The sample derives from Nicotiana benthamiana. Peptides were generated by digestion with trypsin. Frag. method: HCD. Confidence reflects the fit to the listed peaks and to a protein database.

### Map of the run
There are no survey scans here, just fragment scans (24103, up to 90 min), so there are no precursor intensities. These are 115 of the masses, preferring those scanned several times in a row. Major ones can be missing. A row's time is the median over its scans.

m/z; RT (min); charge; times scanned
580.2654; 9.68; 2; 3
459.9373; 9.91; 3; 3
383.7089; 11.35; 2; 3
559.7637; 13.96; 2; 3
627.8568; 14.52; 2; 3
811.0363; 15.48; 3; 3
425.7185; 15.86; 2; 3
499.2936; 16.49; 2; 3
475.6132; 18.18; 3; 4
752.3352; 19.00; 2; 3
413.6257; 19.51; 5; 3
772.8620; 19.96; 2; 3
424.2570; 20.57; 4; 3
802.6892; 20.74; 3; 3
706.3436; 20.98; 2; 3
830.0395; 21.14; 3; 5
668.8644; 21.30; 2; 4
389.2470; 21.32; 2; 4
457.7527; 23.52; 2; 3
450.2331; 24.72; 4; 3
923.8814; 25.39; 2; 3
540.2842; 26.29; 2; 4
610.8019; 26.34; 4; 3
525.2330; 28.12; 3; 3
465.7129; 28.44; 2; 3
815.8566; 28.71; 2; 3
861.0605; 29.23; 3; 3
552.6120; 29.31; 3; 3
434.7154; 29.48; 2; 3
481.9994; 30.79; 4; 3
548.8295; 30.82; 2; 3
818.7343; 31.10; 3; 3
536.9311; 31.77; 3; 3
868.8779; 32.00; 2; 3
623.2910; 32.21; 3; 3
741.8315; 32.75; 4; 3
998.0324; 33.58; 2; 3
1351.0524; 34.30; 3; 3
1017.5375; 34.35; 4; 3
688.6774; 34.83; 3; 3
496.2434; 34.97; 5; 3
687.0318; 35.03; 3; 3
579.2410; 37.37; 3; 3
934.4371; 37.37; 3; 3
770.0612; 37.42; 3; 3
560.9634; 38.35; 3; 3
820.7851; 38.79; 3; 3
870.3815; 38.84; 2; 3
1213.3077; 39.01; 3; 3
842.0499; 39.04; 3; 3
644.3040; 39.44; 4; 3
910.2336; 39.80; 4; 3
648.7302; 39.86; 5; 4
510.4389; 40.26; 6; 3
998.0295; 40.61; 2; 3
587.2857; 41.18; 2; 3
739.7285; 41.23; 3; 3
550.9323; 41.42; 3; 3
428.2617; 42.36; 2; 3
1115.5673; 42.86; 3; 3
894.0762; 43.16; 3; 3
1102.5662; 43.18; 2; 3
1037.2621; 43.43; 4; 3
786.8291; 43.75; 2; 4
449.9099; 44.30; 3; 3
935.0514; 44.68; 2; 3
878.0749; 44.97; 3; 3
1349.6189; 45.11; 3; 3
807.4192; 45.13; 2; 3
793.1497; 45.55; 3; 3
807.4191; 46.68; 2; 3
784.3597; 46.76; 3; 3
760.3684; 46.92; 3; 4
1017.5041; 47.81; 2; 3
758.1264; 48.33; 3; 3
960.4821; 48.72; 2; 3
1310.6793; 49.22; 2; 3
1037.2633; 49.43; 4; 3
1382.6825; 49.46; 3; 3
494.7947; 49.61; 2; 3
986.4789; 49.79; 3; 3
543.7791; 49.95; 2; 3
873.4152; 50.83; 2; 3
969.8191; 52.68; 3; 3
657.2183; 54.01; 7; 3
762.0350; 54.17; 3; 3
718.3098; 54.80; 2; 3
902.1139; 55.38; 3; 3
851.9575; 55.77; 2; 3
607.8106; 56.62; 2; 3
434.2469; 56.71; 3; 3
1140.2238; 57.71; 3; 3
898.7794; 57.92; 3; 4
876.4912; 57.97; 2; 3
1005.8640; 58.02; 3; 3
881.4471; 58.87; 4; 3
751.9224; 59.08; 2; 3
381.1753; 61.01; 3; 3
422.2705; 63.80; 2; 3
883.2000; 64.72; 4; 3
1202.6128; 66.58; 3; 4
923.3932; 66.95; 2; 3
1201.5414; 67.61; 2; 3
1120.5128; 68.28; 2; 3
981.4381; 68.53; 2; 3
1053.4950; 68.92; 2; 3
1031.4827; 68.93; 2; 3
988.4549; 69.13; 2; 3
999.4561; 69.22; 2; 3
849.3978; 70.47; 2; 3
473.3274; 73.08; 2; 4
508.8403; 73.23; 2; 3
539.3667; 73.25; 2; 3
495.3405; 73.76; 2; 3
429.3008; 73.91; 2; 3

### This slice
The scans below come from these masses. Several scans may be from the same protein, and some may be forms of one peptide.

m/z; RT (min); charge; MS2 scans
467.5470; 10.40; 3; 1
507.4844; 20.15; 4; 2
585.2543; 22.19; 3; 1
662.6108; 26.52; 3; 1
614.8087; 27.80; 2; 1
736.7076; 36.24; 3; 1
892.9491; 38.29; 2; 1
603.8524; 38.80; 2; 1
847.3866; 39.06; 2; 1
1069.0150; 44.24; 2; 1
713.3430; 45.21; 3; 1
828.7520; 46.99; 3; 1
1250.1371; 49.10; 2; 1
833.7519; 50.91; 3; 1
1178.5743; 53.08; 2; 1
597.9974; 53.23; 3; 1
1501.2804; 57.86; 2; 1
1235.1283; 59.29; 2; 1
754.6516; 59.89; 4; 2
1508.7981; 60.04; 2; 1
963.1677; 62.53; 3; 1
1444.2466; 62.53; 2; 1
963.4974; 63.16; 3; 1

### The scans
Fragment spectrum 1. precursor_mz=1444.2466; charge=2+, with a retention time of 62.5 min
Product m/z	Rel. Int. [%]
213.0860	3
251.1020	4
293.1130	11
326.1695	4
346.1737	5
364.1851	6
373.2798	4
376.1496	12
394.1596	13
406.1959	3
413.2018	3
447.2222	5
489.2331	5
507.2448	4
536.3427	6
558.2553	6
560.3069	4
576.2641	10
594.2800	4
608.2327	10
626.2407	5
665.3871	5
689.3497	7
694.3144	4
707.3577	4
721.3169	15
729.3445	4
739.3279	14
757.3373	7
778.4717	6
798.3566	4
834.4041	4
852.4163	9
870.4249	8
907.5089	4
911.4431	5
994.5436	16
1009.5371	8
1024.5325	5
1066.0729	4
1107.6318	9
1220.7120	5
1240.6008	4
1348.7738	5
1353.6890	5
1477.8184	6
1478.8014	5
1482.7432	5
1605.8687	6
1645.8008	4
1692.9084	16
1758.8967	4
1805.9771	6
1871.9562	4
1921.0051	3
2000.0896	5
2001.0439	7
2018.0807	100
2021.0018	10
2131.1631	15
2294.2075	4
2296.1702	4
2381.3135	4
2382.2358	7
Annotated peaks:
mz,ion
373.2798,y3 +LLK
536.3427,y4 +Y
665.3871,y5 +E
907.5089,y7 +E(me)V
994.5436,y8 +S
1107.6318,y9 +L
1220.7120,y10 +L
1348.7738,y11 +Q
1477.8184,y12 +E
1605.8687,y13 +Q
1692.9084,y14 +S
1805.9771,y15 +L
1921.0051,y16 +D
2018.0807,y17 +P
1009.5371,y17++
2131.1631,y18 +L
1066.0729,y18++
2294.2075,y19 +Y
293.1130,b2 +YE
394.1596,b3 +T
507.2448,b4 +L
594.2800,b5 +S
757.3373,b6 +Y
870.4249,b7 +L
2001.0439,y17-NH3
1353.6890,y23-H2O++
376.1496,b3-H2O
489.2331,b4-H2O
576.2641,b5-H2O
739.3279,b6-H2O
852.4163,b7-H2O
729.3445,a6
213.0860,int. PD
251.1020,int. SY
326.1695,int. LPD
346.1737,int. LSY-H2O
364.1851,int. LSY
406.1959,int. EYL
413.2018,int. PDLS
Shortlist:
1. YETLSYLPDLSQEQLLSE(me)VEYLLK [less likely]
2. YETLSYLPDLSQEQLLSEVE(me)YLLK [less likely]
Too few site-determining ions to place the modification firmly.

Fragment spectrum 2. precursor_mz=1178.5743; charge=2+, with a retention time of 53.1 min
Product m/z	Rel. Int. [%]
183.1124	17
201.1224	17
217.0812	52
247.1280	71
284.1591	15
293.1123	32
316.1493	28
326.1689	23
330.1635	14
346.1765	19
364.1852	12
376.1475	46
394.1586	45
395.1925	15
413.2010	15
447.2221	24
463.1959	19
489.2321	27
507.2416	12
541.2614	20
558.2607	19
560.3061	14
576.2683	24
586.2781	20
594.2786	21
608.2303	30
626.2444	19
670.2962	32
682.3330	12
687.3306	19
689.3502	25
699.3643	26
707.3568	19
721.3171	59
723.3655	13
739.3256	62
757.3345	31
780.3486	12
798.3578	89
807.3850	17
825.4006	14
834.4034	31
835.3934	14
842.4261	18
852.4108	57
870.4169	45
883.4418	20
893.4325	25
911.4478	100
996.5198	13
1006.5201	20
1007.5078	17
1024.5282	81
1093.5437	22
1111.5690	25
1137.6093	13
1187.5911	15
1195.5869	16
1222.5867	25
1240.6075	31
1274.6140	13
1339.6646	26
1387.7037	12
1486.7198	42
Annotated peaks:
mz,ion
247.1280,y2 +VE
463.1959,y4 +SE
1486.7198,y13
293.1123,b2 +YE
394.1586,b3 +T
507.2416,b4 +L
594.2786,b5 +S
757.3345,b6 +Y
870.4169,b7 +L
1195.5869,b10 +PDL
376.1475,b3-H2O
489.2321,b4-H2O
576.2683,b5-H2O
739.3256,b6-H2O
852.4108,b7-H2O
842.4261,a7
316.1493,int. DLS
326.1689,int. LPD
330.1635,int. LSE
346.1765,int. LSY-H2O
364.1852,int. LSY
413.2010,int. PDLS
541.2614,int. PDLSQ
670.2962,int. PDLSQE
Shortlist:
1. YETLSYLPDLSQEQLLSEVE [highly likely]

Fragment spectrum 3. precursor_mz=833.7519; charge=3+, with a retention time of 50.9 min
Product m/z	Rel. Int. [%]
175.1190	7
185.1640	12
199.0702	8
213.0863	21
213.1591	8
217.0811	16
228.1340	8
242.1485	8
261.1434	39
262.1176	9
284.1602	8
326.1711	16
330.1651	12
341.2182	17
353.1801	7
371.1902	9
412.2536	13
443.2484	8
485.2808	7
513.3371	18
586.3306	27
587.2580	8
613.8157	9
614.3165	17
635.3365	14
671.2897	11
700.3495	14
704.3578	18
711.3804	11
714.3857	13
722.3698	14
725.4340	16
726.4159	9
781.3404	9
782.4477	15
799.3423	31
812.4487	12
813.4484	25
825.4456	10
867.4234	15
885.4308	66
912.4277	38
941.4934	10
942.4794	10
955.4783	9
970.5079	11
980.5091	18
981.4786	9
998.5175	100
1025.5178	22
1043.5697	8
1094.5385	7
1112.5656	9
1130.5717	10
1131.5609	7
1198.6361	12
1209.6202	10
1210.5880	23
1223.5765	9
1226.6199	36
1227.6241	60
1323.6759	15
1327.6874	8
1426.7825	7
Annotated peaks:
mz,ion
261.1434,y2 +IE
635.3365,b5
722.3698,b6 +S
885.4308,b7 +Y
998.5175,b8 +L
1210.5880,b10 +PD
1323.6759,b11 +L
955.4783,b16++
942.4794,y8-H2O
704.3578,b6-H2O
867.4234,b7-H2O
980.5091,b8-H2O
326.1711,int. LPD
330.1651,int. LSE
353.1801,int. EQL-H2O
371.1902,int. EQL
443.2484,int. LLSE
671.2897,int. PDLSEE
Shortlist:
1. KYETLSYLPDLSEEQLLSEIE [highly likely]

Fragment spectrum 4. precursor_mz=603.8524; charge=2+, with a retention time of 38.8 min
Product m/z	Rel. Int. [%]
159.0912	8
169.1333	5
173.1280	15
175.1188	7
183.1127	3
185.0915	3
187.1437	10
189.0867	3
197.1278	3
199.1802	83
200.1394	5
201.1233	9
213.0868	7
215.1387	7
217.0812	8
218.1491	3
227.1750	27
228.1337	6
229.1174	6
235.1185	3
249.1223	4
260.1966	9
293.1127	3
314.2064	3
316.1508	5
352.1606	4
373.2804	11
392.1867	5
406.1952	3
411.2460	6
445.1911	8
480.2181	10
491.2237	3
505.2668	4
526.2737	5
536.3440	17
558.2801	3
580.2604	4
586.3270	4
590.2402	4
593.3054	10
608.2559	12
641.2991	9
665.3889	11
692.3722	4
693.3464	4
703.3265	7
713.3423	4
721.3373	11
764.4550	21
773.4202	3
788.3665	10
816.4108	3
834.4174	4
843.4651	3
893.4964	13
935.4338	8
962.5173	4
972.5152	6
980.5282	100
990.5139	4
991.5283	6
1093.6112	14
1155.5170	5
Annotated peaks:
mz,ion
260.1966,y2 +LK
373.2804,y3 +L
536.3440,y4 +Y
665.3889,y5 +E
764.4550,y6 +V
893.4964,y7 +E
980.5282,y8 +S
1093.6112,y9 +L
227.1750,b2 +LL
314.2064,b3 +S
834.4174,b7
962.5173,y8-H2O
816.4108,b7-H2O
199.1802,a2
173.1280,int. LS-CO
183.1127,int. LS-H2O
189.0867,int. SE-CO
201.1233,int. LS
217.0812,int. SE
229.1174,int. EV
293.1127,int. EY
316.1508,int. SEV
406.1952,int. EYL
445.1911,int. SEVE
505.2668,int. VEYL
Shortlist:
1. LLSEVEYLLK [almost certain]

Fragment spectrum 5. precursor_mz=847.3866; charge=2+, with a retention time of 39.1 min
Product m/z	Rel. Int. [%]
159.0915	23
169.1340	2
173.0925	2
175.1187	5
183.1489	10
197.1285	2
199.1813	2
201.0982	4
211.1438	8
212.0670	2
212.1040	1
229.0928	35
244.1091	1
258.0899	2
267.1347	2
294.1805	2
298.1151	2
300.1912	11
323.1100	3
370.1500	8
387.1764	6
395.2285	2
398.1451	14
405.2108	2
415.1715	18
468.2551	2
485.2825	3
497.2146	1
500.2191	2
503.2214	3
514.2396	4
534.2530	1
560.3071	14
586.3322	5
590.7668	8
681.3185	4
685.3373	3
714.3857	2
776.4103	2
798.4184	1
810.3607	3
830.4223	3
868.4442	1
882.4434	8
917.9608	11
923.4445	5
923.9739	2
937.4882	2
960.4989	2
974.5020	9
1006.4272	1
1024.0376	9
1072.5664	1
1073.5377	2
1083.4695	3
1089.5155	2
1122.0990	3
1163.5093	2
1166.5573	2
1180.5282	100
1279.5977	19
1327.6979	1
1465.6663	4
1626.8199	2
Annotated peaks:
mz,ion
175.1187,y1 +R
405.2108,y3 +TE
534.2530,y4 +E
681.3185,y5 +F
810.3607,y6 +E
923.4445,y7 +L
1083.4695,y8 +C(cam)
1180.5282,y9 +P
590.7668,y9++
1279.5977,y10 +V
1465.6663,y11 +W
229.0928,b2 +(cam)-NG
415.1715,b3 +W
514.2396,b4 +V
1163.5093,y9-NH3
212.0670,b2-NH3
398.1451,b3-NH3
497.2146,b4-NH3
201.0982,a2
387.1764,a3
169.1340,int. VP-CO
197.1285,int. VP
244.1091,int. GW
258.0899,int. PC(cam)
500.2191,int. PC(cam)LE
159.0915,imm. W
Shortlist:
1. (cam)-NGWVPC(cam)LEFETER [more likely than not]

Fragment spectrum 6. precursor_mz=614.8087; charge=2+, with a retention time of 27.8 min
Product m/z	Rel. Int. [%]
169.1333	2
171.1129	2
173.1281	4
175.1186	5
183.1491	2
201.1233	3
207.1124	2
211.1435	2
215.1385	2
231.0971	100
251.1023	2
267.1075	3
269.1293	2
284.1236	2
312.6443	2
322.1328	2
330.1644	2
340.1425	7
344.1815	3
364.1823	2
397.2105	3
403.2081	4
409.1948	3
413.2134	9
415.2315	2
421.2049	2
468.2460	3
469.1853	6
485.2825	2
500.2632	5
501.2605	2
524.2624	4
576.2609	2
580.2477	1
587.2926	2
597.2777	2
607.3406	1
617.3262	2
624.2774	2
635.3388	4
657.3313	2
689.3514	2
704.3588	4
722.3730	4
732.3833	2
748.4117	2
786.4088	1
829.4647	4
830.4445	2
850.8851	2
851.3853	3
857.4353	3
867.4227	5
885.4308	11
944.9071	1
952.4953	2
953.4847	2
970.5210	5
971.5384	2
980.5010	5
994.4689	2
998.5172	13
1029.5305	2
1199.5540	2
Against scan 3, the neutral mass is about 1270.63 Da lighter. Shared peaks include scan 3's b5, b6, b7 and b8.
Annotated peaks:
mz,ion
231.0971,y2 +PD
344.1815,y3 +L
421.2049,b3 +KYE
635.3388,b5 +TL
722.3730,b6 +S
885.4308,b7 +Y
998.5172,b8 +L
576.2609,y5-H2O
689.3514,y6-H2O
617.3262,b5-H2O
704.3588,b6-H2O
867.4227,b7-H2O
980.5010,b8-H2O
607.3406,a5
857.4353,a7
970.5210,a8
173.1281,int. LS-CO
183.1491,int. LP-CO
201.1233,int. LS
211.1435,int. LP
215.1385,int. TL
251.1023,int. SY
Shortlist:
1. KYETLSYLPD [almost certain]

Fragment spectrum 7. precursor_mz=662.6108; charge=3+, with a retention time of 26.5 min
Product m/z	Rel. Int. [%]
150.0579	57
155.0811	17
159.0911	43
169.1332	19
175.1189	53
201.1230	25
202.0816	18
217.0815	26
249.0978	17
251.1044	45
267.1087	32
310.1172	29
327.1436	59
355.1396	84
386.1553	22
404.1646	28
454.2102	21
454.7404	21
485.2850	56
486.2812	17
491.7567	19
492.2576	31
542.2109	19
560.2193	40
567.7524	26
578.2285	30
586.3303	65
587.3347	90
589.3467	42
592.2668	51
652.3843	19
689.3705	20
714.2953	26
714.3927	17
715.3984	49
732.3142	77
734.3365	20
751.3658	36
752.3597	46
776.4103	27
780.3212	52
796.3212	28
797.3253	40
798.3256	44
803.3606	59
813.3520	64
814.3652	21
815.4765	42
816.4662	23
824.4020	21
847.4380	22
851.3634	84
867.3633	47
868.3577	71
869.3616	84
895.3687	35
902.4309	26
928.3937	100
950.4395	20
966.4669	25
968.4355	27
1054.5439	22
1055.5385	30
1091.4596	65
Annotated peaks:
mz,ion
150.0579,y1 +M
251.1044,y2 +T
928.3937,y7
1091.4596,y8 +Y
267.1087,b2 +EH
404.1646,b3 +H
578.2285,b5 +SS
732.3142,b7 +PG
895.3687,b8 +Y
868.3577,b14++
851.3634,y14-H2O++
249.0978,b2-H2O
386.1553,b3-H2O
560.2193,b5-H2O
714.2953,b7-H2O
159.0911,imm. W
Shortlist:
1. EHHSSPGYYDGRYWTM [almost certain]

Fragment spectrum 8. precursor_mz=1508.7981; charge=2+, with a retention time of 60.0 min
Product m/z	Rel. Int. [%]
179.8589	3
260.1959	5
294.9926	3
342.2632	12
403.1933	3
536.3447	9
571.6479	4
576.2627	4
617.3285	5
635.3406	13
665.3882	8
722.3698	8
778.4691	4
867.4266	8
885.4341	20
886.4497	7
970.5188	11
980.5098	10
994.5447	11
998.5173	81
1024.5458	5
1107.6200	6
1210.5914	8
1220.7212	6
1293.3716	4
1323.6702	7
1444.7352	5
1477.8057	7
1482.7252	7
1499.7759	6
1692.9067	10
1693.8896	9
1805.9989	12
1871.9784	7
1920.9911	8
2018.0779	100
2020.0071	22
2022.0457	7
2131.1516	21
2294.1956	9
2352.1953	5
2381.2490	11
Compared with scan 3, this peptide measures about 517.35 Da heavier. Shared peaks include that scan's b5, b6, b7, b8, b10 and b11.
Annotated peaks:
mz,ion
260.1959,y2 +LK
536.3447,y4 +YL
665.3882,y5 +E
778.4691,y6 +I
994.5447,y8 +SE
1107.6200,y9 +L
1220.7212,y10 +L
1477.8057,y12 +EQ
1693.8896,y14 +SE
1444.7352,y24++
635.3406,b5
722.3698,b6 +S
885.4341,b7 +Y
998.5173,b8 +L
1210.5914,b10 +PD
1323.6702,b11 +L
2352.1953,b20
403.1933,b3-H2O
617.3285,b5-H2O
867.4266,b7-H2O
980.5098,b8-H2O
970.5188,a8
1499.7759,precursor-H2O++
Shortlist:
1. KYETLSYLPDLSEEQLLSEIEYLLK [highly likely]

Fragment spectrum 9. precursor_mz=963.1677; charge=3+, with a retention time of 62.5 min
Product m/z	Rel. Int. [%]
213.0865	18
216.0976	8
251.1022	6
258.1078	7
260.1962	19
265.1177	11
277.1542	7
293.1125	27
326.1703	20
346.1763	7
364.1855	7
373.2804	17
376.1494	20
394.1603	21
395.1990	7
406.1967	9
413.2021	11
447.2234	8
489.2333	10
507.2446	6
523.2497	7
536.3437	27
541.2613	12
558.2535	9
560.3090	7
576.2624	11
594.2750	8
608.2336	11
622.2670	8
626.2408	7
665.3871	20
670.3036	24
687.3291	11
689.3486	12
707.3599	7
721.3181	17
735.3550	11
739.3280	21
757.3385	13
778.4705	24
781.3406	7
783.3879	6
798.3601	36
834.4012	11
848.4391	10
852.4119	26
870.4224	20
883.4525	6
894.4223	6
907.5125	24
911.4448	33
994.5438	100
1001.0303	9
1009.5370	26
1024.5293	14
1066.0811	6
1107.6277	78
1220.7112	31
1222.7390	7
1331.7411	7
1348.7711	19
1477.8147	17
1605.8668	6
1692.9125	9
Annotated peaks:
mz,ion
260.1962,y2 +LK
373.2804,y3 +L
536.3437,y4 +Y
665.3871,y5 +E
907.5125,y7 +E(me)V
994.5438,y8 +S
1107.6277,y9 +L
1220.7112,y10 +L
1348.7711,y11 +Q
1477.8147,y12 +E
1605.8668,y13 +Q
1692.9125,y14 +S
1009.5370,y17++ +PDL
1066.0811,y18++ +L
293.1125,b2 +YE
394.1603,b3 +T
507.2446,b4 +L
594.2750,b5 +S
757.3385,b6 +Y
870.4224,b7 +L
1331.7411,y11-NH3
1001.0303,y17-NH3++
376.1494,b3-H2O
489.2333,b4-H2O
576.2624,b5-H2O
739.3280,b6-H2O
852.4119,b7-H2O
265.1177,a2
213.0865,int. PD
216.0976,int. SQ
251.1022,int. SY
258.1078,int. QE
277.1542,int. YL
326.1703,int. LPD
346.1763,int. LSY-H2O
364.1855,int. LSY
406.1967,int. EYL
413.2021,int. PDLS
541.2613,int. PDLSQ
670.3036,int. PDLSQE
Shortlist:
1. YETLSYLPDLSQEQLLSE(me)VEYLLK [less likely]
2. YETLSYLPDLSQEQLLSEVE(me)YLLK [less likely]
Too few site-determining ions to place the modification firmly.

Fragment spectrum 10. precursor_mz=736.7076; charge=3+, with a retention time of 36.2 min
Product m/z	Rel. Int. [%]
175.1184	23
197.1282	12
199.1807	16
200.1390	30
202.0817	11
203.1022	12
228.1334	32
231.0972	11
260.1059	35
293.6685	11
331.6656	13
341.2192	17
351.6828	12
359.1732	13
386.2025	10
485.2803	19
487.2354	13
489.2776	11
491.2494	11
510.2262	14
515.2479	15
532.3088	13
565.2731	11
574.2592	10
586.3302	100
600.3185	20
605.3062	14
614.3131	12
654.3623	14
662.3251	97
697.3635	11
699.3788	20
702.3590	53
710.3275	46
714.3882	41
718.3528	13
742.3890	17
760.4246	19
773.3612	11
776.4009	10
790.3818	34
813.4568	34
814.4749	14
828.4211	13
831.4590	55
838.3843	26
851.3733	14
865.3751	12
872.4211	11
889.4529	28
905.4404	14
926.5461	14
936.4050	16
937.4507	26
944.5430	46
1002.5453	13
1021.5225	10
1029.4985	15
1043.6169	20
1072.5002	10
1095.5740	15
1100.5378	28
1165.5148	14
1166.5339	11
Annotated peaks:
mz,ion
532.3088,y5
760.4246,y7 +EV
831.4590,y8 +A
944.5430,y9 +L
1043.6169,y10 +V
586.3302,y11++ +Q
865.3751,b8
936.4050,b9 +A
1165.5148,b11 +TQ
813.4568,y8-H2O
926.5461,y9-H2O
341.2192,int. QVL
386.2025,int. GEAK
Shortlist:
1. LPMFGCTDATQVLAEVGEAKK [highly likely]

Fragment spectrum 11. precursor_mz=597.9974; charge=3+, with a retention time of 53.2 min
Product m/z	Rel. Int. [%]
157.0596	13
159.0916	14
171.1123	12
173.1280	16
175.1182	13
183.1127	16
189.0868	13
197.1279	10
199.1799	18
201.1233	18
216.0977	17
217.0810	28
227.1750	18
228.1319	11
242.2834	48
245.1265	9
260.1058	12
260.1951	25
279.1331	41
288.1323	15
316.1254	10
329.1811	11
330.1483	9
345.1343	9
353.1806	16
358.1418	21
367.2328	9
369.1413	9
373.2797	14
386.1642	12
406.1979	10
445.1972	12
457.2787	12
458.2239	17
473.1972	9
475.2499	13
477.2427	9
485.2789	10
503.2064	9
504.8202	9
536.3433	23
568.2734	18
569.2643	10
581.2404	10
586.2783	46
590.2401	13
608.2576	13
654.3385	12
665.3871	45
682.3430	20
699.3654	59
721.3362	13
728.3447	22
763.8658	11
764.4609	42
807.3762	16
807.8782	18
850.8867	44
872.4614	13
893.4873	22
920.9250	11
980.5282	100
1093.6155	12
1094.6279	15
Compared with scan 4, the neutral mass is about 585.28 Da heavier. Shared peaks include that scan's y2, y3, y4, y5, y6, y7, y8 and y9.
Annotated peaks:
mz,ion
260.1951,y2 +LK
373.2797,y3 +L
536.3433,y4 +Y
665.3871,y5 +E
764.4609,y6 +V
893.4873,y7 +E
980.5282,y8 +S
1093.6155,y9 +L
201.1233,b2 +LS
329.1811,b3 +Q
458.2239,b4 +E
586.2783,b5 +Q
699.3654,b6 +L
183.1127,b2-H2O
568.2734,b5-H2O
682.3430,b6-NH3
173.1280,a2
189.0868,int. SE-CO
199.1799,int. LL-CO
216.0977,int. SQ
217.0810,int. SE
227.1750,int. LL
386.1642,int. QEQ
406.1979,int. EYL
473.1972,int. SQEQ
1094.6279,y9 iso1
Shortlist:
1. LSQEQLLSEVEYLLK [almost certain]

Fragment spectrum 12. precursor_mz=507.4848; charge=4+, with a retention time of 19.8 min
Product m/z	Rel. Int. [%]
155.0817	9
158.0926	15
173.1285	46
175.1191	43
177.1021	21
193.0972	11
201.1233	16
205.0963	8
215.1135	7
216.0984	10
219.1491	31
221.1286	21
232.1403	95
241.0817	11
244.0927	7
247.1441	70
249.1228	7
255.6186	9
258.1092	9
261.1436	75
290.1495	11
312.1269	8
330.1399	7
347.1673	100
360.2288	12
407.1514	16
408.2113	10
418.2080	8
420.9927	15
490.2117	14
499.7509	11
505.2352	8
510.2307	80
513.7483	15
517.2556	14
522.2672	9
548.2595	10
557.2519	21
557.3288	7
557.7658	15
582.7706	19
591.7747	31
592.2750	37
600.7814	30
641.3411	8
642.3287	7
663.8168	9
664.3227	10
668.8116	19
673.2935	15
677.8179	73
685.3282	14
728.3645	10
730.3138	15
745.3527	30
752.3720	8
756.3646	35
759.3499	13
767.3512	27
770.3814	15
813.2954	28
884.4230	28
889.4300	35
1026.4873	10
Annotated peaks:
mz,ion
175.1191,y1 +R
232.1403,y2 +G
347.1673,y3 +D
510.2307,y4 +Y
255.6186,y4++
673.2935,y5 +Y
730.3138,y6 +G
205.0963,b2 +GF
752.3720,b6
889.4300,b7 +H
1026.4873,b8 +H
513.7483,b8++
600.7814,b10++ +SS
677.8179,b12++ +PG
759.3499,b13++ +Y
158.0926,y1-NH3
215.1135,y2-NH3
330.1399,y3-NH3
505.2352,b8-NH3++
548.2595,b9-H2O++
591.7747,b10-H2O++
668.8116,b12-H2O++
177.1021,a2
155.0817,int. PG
219.1491,int. FV-CO
247.1441,int. FV
592.2750,b10-H2O++ iso1
Shortlist:
1. GFVYREHHSSPGYYDGR [almost certain]

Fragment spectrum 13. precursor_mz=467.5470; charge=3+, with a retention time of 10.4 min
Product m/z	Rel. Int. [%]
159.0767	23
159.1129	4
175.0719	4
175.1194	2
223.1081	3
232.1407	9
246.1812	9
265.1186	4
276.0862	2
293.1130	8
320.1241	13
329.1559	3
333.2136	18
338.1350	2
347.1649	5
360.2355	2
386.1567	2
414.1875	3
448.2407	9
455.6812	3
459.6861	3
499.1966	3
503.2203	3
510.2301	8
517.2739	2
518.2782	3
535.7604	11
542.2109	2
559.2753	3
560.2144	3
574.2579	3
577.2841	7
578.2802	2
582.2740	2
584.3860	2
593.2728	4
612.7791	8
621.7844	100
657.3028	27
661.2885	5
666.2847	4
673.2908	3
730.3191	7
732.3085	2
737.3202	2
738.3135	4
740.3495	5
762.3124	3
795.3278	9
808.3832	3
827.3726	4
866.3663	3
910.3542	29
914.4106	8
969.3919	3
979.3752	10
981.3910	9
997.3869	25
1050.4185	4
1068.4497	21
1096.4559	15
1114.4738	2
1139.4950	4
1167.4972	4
Annotated peaks:
mz,ion
175.1194,y1 +R
232.1407,y2 +G
347.1649,y3 +D
510.2301,y4 +Y
673.2908,y5 +Y
730.3191,y6 +G
827.3726,y7 +P
414.1875,y7++
914.4106,y8 +S
329.1559,y3-H2O
1139.4950,y10-NH3
Shortlist:
1. ENNKSPGYYDGR via the M+1 peak [highly likely]

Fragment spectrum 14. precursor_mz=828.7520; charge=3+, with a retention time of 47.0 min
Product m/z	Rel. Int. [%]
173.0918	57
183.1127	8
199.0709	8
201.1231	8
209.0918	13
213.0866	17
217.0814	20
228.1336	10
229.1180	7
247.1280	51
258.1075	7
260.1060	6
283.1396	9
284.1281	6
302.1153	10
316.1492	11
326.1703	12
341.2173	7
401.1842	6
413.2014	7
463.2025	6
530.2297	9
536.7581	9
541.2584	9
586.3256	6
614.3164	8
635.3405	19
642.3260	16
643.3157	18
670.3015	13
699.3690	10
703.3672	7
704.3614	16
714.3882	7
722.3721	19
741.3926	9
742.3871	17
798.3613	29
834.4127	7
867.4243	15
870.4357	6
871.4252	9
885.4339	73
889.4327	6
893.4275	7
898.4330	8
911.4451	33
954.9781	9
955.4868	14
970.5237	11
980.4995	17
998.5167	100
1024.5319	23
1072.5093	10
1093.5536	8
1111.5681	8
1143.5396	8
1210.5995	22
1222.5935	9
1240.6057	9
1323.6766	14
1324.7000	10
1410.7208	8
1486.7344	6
Compared with scan 2, this peptide measures about 128.10 Da heavier. Recurring here: scan 2's y2, y4 and y13. Shifted by that mass: that scan's b4 to 635.3405 (b5 here), b5 to 722.3721 (b6 here), b6 to 885.4339 (b7 here), b7 to 998.5167 (b8 here), b10 to 1323.6766 (b11 here).
Annotated peaks:
mz,ion
247.1280,y2 +VE
463.2025,y4 +SE
1486.7344,y13
635.3405,b5
722.3721,b6 +S
885.4339,b7 +Y
998.5167,b8 +L
1210.5995,b10 +PD
1323.6766,b11 +L
1410.7208,b12 +S
834.4127,b14++ +QE
898.4330,b15++ +Q
954.9781,b16++ +L
229.1180,y2-H2O
1143.5396,y10-H2O
704.3614,b6-H2O
867.4243,b7-H2O
980.4995,b8-H2O
889.4327,b15-H2O++
970.5237,a8
183.1127,int. LS-H2O
199.0709,int. SE-H2O
201.1231,int. LS
213.0866,int. PD
217.0814,int. SE
258.1075,int. QE
316.1492,int. DLS
326.1703,int. LPD
413.2014,int. PDLS
541.2584,int. PDLSQ
670.3015,int. PDLSQE
955.4868,b16++ iso1
Shortlist:
1. KYETLSYLPDLSQEQLLSEVE [almost certain]

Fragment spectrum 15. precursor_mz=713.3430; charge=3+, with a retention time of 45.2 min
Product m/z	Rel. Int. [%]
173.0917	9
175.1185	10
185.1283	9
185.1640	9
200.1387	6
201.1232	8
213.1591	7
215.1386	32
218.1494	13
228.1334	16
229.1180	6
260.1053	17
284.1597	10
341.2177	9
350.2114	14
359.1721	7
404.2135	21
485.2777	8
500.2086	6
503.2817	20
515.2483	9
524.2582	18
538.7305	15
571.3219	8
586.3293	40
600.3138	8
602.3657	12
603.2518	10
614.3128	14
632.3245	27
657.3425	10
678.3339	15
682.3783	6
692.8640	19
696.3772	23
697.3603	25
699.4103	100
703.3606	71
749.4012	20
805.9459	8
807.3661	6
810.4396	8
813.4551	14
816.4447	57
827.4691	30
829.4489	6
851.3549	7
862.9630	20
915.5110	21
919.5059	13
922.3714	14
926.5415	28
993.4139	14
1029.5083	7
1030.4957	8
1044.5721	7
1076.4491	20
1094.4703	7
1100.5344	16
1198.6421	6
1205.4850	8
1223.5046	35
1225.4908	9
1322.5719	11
Annotated peaks:
mz,ion
218.1494,y2 +AK
404.2135,y4 +GE
503.2817,y5 +V
632.3245,y6 +E
703.3606,y7 +A
816.4447,y8 +L
915.5110,y9 +V
922.3714,b8
993.4139,b9 +A
1094.4703,b10 +T
1223.5046,b11 +Q(deam)
1322.5719,b12 +V
200.1387,y2-H2O
201.1232,y2-NH3
614.3128,y6-H2O
600.3138,y12-NH3++
1076.4491,b10-H2O
1205.4850,b11-H2O
Shortlist:
1. LPMFGC(cam)TDATQ(deam)VLAEVGEAK [almost certain]

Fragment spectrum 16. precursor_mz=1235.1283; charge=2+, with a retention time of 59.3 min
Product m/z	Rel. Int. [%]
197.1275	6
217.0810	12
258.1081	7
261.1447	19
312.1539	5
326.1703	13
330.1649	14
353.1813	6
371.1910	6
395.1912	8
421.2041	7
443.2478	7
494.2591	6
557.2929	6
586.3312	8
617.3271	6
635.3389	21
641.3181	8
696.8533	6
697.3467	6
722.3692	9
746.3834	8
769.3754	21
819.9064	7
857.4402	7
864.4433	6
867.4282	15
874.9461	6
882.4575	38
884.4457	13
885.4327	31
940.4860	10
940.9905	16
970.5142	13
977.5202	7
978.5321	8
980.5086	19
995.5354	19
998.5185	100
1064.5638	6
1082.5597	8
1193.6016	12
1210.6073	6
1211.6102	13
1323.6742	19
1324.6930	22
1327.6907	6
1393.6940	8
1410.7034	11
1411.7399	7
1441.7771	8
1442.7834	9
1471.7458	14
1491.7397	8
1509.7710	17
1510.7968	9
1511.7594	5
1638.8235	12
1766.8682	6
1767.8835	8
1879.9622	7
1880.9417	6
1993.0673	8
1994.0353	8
Relative to scan 6, the neutral mass is about 1240.64 Da heavier. Recurring here: scan 6's b3, b5, b6, b7 and b8. Shifted by that mass: that scan's y2 to 1471.7458 (y13 here).
Annotated peaks:
mz,ion
261.1447,y2 +IE
1471.7458,y13
421.2041,b3 +KYE
635.3389,b5 +TL
722.3692,b6 +S
885.4327,b7 +Y
998.5185,b8 +L
1210.6073,b10 +PD
1323.6742,b11 +L
1410.7034,b12 +S
1509.7710,b13 +V
1638.8235,b14 +E
819.9064,b14++
1766.8682,b15 +Q
1879.9622,b16 +L
940.4860,b16++
1993.0673,b17 +L
617.3271,b5-H2O
867.4282,b7-H2O
980.5086,b8-H2O
1393.6940,b12-NH3
696.8533,b12-H2O++
697.3467,b12-NH3++
746.3834,b13-H2O++
874.9461,b15-H2O++
857.4402,a7
217.0810,int. SE
258.1081,int. EQ
312.1539,int. LSE-H2O
326.1703,int. LPD
330.1649,int. LSE
353.1813,int. EQL-H2O
371.1910,int. EQL
443.2478,int. LLSE
940.9905,b16++ iso1
1767.8835,b15 iso1
Shortlist:
1. KYETLSYLPDLSVEQLLSEIE [highly likely]

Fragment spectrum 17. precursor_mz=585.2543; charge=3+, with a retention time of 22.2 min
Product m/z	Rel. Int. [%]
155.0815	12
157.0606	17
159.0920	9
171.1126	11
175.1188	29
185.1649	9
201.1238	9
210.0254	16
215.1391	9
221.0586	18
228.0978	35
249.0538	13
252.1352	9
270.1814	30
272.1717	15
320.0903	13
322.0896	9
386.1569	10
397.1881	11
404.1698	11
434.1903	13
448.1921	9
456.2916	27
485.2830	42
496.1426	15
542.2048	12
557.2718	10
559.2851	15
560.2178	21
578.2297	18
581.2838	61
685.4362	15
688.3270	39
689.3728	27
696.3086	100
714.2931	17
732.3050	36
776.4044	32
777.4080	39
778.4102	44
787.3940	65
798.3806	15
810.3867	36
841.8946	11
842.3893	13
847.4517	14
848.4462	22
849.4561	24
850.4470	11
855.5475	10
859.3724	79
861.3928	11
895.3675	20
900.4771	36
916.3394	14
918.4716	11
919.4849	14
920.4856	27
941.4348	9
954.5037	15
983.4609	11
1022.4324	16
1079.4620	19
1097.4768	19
Compared with scan 7, this peptide measures about 232.07 Da lighter. The peaks in common include scan 7's b3, b5, b7 and b8. Moved by the same mass: scan 7's y7 to 696.3086 (y5 here), y8 to 859.3724 (y6 here).
Annotated peaks:
mz,ion
581.2838,y4
696.3086,y5 +D
859.3724,y6 +Y
1022.4324,y7 +Y
1079.4620,y8 +G
404.1698,b3 +EHH
578.2297,b5 +SS
732.3050,b7 +PG
895.3675,b8 +Y
448.1921,b8++
386.1569,b3-H2O
560.2178,b5-H2O
714.2931,b7-H2O
159.0920,imm. W
Shortlist:
1. EHHSSPGYYDGRYW [highly likely]

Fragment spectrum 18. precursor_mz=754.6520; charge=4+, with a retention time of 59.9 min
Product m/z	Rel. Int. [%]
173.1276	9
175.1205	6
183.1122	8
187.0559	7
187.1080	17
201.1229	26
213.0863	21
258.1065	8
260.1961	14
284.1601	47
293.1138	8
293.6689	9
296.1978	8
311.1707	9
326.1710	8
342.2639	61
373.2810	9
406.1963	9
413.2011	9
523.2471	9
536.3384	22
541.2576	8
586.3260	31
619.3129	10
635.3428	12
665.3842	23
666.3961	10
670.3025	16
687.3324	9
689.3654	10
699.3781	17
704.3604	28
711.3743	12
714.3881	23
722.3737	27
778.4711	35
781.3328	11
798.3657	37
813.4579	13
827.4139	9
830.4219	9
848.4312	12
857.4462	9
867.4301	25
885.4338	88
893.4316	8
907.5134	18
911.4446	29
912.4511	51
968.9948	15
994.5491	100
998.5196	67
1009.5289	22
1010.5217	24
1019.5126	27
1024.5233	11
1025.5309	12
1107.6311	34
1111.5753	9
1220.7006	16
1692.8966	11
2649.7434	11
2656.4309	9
Annotated peaks:
mz,ion
260.1961,y2 +LK
373.2810,y3 +L
536.3384,y4 +Y
778.4711,y6 +VE(me)
907.5134,y7 +E
994.5491,y8 +S
1107.6311,y9 +L
1220.7006,y10 +L
1692.8966,y14
1009.5289,y17++ +PDL
635.3428,b5
722.3737,b6 +S
885.4338,b7 +Y
998.5196,b8 +L
704.3604,b6-H2O
867.4301,b7-H2O
857.4462,a7
173.1276,int. LS-CO
183.1122,int. LS-H2O
201.1229,int. LS
213.0863,int. PD
258.1065,int. QE
293.1138,int. YE
326.1710,int. LPD
406.1963,int. VE(me)Y
413.2011,int. PDLS
541.2576,int. PDLSQ
670.3025,int. PDLSQE
Shortlist:
1. KYETLSYLPDLSQEQLLSEVE(me)YLLK [less likely]
2. KYETLSYLPDLSQEQLLSE(me)VEYLLK [less likely]
Too few site-determining ions to place the modification firmly.

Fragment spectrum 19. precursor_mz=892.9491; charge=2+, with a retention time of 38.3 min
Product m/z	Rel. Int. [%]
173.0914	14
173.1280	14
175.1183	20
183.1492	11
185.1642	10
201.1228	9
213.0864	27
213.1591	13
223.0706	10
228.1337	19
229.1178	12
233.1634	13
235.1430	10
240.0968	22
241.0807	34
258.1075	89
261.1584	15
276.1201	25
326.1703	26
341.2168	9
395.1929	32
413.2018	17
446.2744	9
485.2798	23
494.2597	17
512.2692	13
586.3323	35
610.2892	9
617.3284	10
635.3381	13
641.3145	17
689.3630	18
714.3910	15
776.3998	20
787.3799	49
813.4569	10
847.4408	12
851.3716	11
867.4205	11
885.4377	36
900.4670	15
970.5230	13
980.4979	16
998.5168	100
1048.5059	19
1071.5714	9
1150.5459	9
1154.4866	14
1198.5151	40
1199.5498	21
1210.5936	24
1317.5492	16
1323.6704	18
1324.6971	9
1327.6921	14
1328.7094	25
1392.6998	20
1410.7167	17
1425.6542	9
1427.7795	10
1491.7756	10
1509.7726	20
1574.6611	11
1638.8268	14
Relative to scan 6, this peptide measures about 556.28 Da heavier. Recurring here: that scan's b5, b7 and b8. Moved by the same mass: scan 6's y2 to 787.3799 (y7 here), y3 to 900.4670 (y8 here).
Annotated peaks:
mz,ion
276.1201,y2 +EQ
787.3799,y7
900.4670,y8 +L
1150.5459,y10 +SY
635.3381,b5
885.4377,b7 +SY
998.5168,b8 +L
1210.5936,b10 +PD
1323.6704,b11 +L
1410.7167,b12 +S
1509.7726,b13 +V
1638.8268,b14 +E
258.1075,y2-H2O
617.3284,b5-H2O
867.4205,b7-H2O
980.4979,b8-H2O
1392.6998,b12-H2O
1491.7756,b13-H2O
970.5230,a8
326.1703,int. LPD
413.2018,int. PDLS
512.2692,int. PDLSV
641.3145,int. PDLSVE
Shortlist:
1. KYETLSYLPDLSVEQ [almost certain]

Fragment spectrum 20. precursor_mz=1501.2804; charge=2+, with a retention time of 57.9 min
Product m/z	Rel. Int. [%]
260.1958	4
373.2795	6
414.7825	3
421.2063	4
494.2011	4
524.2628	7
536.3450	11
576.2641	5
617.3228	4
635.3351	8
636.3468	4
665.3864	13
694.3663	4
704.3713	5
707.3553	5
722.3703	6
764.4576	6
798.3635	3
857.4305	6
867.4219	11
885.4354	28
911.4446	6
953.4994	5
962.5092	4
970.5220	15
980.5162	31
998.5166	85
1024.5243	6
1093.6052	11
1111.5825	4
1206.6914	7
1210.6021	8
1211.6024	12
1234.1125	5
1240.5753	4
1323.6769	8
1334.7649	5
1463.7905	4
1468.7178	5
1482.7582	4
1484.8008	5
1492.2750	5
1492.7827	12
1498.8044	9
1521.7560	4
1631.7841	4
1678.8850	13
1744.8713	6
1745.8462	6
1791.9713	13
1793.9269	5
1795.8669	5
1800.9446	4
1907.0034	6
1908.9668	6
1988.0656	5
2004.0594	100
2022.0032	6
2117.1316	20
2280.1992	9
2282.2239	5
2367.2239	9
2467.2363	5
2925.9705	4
Compared with scan 14, the neutral mass is about 517.31 Da heavier. The peaks in common include that scan's b5, b6, b7, b8, b10 and b11. Shifted by that mass: that scan's y2 to 764.4576 (y6 here), y4 to 980.5162 (y8 here), y13 to 2004.0594 (y17 here).
Annotated peaks:
mz,ion
260.1958,y2 +LK
373.2795,y3 +L
536.3450,y4 +Y
665.3864,y5 +E
764.4576,y6 +V
980.5162,y8 +SE
1093.6052,y9 +L
1206.6914,y10 +L
1334.7649,y11 +Q
1463.7905,y12 +E
1678.8850,y14 +SQ
1791.9713,y15 +L
1907.0034,y16 +D
2004.0594,y17 +P
2117.1316,y18 +L
2280.1992,y19 +Y
2367.2239,y20 +S
421.2063,b3 +KYE
635.3351,b5 +TL
722.3703,b6 +S
885.4354,b7 +Y
998.5166,b8 +L
1210.6021,b10 +PD
1323.6769,b11 +L
1795.8669,b15
1908.9668,b16 +L
962.5092,y8-H2O
617.3228,b5-H2O
704.3713,b6-H2O
867.4219,b7-H2O
1521.7560,b13-NH3
970.5220,a8
1492.2750,precursor-H2O++
1492.7827,precursor-NH3++
1211.6024,b10 iso1
Shortlist:
1. KYETLSYLPDLSQEQLLSEVEYLLK [almost certain]

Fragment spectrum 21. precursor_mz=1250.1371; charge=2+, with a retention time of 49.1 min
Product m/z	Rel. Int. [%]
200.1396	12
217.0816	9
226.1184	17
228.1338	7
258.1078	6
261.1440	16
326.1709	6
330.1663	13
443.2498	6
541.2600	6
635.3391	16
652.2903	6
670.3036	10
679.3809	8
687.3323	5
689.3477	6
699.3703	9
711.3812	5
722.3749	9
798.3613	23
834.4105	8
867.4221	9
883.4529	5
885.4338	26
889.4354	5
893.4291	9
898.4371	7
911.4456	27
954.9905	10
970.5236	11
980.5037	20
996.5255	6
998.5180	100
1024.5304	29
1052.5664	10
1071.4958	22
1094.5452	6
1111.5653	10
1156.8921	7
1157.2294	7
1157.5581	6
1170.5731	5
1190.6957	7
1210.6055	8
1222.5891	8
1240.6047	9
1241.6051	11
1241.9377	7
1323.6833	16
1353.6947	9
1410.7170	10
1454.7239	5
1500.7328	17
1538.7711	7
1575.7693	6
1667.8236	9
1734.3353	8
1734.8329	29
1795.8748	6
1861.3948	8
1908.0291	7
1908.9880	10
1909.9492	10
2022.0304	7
Same neutral mass as scan 3, in a different charge state, but 2 min earlier. Recurring here: that scan's b5, b6, b7, b8, b10, b11 and y2.
Annotated peaks:
mz,ion
261.1440,y2 +IE
635.3391,b5
722.3749,b6 +S
885.4338,b7 +Y
998.5180,b8 +L
1210.6055,b10 +PD
1323.6833,b11 +L
1410.7170,b12 +S
1909.9492,b16
867.4221,b7-H2O
980.5037,b8-H2O
970.5236,a8
1241.6051,precursor-NH3++
326.1709,int. LPD
330.1663,int. LSE
443.2498,int. LLSE
Shortlist:
1. KYETLSYLPDLSEEQLLSEIE [highly likely]

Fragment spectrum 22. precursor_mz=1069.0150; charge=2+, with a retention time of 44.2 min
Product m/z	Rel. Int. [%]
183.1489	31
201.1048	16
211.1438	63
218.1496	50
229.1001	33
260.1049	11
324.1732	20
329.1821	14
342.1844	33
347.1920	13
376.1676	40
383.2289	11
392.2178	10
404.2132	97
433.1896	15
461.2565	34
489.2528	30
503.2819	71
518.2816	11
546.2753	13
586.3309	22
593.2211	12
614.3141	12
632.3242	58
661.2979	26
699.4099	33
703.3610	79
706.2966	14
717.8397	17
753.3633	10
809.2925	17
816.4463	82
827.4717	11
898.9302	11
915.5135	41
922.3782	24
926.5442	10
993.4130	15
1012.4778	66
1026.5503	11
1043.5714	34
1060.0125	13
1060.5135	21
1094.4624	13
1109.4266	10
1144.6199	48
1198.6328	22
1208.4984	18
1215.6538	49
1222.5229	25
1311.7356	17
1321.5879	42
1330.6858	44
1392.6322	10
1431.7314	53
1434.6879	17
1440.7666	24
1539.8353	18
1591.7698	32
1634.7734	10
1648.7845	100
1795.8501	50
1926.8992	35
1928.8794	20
Relative to scan 15, this peptide measures about 0.99 Da lighter. Recurring here: that scan's b10, y2, y4, y5, y6, y7, y8 and y9. Shifted by that mass: that scan's b11 to 1222.5229, b12 to 1321.5879.
Annotated peaks:
mz,ion
218.1496,y2 +AK
347.1920,y3 +E
404.2132,y4 +G
503.2819,y5 +V
632.3242,y6 +E
703.3610,y7 +A
816.4463,y8 +L
915.5135,y9 +V
1043.5714,y10 +Q
1144.6199,y11 +T
1215.6538,y12 +A
1330.6858,y13 +D
1431.7314,y14 +T
1591.7698,y15 +C(cam)
1648.7845,y16 +G
1795.8501,y17 +F
1926.8992,y18 +M
1012.4778,y19++ +P
211.1438,b2 +LP
342.1844,b3 +M
489.2528,b4 +F
546.2753,b5 +G
922.3782,b8 +C(cam)TD
993.4130,b9 +A
1094.4624,b10 +T
1222.5229,b11 +Q
1321.5879,b12 +V
329.1821,y3-H2O
614.3141,y6-H2O
1026.5503,y10-NH3
1198.6328,y12-NH3
324.1732,b3-H2O
183.1489,a2
461.2565,a4
518.2816,a5
1060.0125,precursor-H2O++
1060.5135,precursor-NH3++
201.1048,int. PM-CO
229.1001,int. PM
376.1676,int. PMF
433.1896,int. PMFG
593.2211,int. PMFGC(cam)
Shortlist:
1. LPMFGC(cam)TDATQVLAEVGEAK [almost certain]

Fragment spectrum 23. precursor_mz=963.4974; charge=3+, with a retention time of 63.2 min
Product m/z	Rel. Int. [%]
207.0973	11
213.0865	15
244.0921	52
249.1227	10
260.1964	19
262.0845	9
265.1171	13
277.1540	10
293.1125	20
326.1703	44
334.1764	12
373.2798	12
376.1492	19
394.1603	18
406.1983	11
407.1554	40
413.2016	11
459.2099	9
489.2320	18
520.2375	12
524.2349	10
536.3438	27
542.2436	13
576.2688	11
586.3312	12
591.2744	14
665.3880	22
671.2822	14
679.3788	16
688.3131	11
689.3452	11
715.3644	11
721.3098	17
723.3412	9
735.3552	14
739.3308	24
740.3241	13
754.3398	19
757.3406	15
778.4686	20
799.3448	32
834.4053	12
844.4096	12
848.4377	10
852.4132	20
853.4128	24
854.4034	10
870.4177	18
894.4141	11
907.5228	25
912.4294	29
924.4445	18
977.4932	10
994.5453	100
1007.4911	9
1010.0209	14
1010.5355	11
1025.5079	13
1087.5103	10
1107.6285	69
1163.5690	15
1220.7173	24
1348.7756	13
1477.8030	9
Compared with scan 8, this peptide measures about 128.11 Da lighter. The peaks in common include scan 8's y2, y4, y5, y6, y8, y9, y10 and y12. Moved by the same mass: scan 8's b7 to 757.3406 (b6 here), b8 to 870.4177 (b7 here).
Annotated peaks:
mz,ion
260.1964,y2 +LK
373.2798,y3 +L
536.3438,y4 +Y
665.3880,y5 +E
778.4686,y6 +I
907.5228,y7 +E
994.5453,y8 +S
1107.6285,y9 +L
1220.7173,y10 +L
1348.7756,y11 +Q
1477.8030,y12 +E
1010.0209,y17++
293.1125,b2 +YE
394.1603,b3 +T
757.3406,b6 +LSY
870.4177,b7 +L
376.1492,b3-H2O
489.2320,b4-H2O
576.2688,b5-H2O
739.3308,b6-H2O
852.4132,b7-H2O
265.1171,a2
213.0865,int. PD
277.1540,int. YL
326.1703,int. LPD
406.1983,int. IEY
413.2016,int. PDLS
459.2099,int. LSEE
542.2436,int. PDLSE
Shortlist:
1. YETLSYLPDLSEEQLLSEIEYLLK [almost certain]

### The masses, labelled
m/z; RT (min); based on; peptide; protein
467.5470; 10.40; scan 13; ENNKSPGYYDGR via the M+1 peak; a variant or close relative of rbcS
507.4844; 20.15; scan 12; GFVYREHHSSPGYYDGR; a variant or close relative of rbcS
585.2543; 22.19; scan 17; EHHSSPGYYDGRYW; a variant or close relative of rbcS
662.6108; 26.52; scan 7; EHHSSPGYYDGRYWTM; a variant or close relative of rbcS
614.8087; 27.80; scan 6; KYETLSYLPD; rbcS (or a close relative)
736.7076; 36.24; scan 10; LPMFGCTDATQVLAEVGEAKK; a variant or close relative of rbcS
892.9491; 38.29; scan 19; KYETLSYLPDLSVEQ; rbcS
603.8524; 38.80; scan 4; LLSEVEYLLK; a variant or close relative of rbcS
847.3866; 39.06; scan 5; (cam)-NGWVPC(cam)LEFETER (uncertain); a variant or close relative of rbcS, if the peptide is right
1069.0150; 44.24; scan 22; LPMFGC(cam)TDATQVLAEVGEAK; a variant or close relative of rbcS
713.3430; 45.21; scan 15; LPMFGC(cam)TDATQ(deam)VLAEVGEAK; a variant or close relative of rbcS
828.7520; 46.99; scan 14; KYETLSYLPDLSQEQLLSEVE; a variant or close relative of rbcS
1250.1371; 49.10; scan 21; KYETLSYLPDLSEEQLLSEIE; a variant or close relative of rbcS
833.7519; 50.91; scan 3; KYETLSYLPDLSEEQLLSEIE; a variant or close relative of rbcS
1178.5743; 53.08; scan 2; YETLSYLPDLSQEQLLSEVE; a variant or close relative of rbcS
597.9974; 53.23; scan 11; LSQEQLLSEVEYLLK; a variant or close relative of rbcS
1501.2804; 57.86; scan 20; KYETLSYLPDLSQEQLLSEVEYLLK; a variant or close relative of rbcS
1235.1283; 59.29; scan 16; KYETLSYLPDLSVEQLLSEIE; rbcS
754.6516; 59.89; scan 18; KYETLSYLPDLSQEQLLSEVE(me)YLLK (only a guess); a variant or close relative of rbcS, if the peptide is right
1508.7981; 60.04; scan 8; KYETLSYLPDLSEEQLLSEIEYLLK; a variant or close relative of rbcS
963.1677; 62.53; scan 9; YETLSYLPDLSQEQLLSE(me)VEYLLK (only a guess); a variant or close relative of rbcS, if the peptide is right
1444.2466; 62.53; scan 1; YETLSYLPDLSQEQLLSE(me)VEYLLK (only a guess); a variant or close relative of rbcS, if the peptide is right
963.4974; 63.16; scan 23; YETLSYLPDLSEEQLLSEIEYLLK; a variant or close relative of rbcS

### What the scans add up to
- Scans 2, 3, 4, 6, 7, 8, 10, 11, 12, 13, 14, 15, 16, 17, 19, 20, 21, 22 and 23: 17 peptides of Ribulose bisphosphate carboxylase small subunit, chloroplastic (rbcS, A0A0S4IJL0, Nicotiana benthamiana) or of its close relatives. Scans 1, 5, 9 and 18 may belong here too.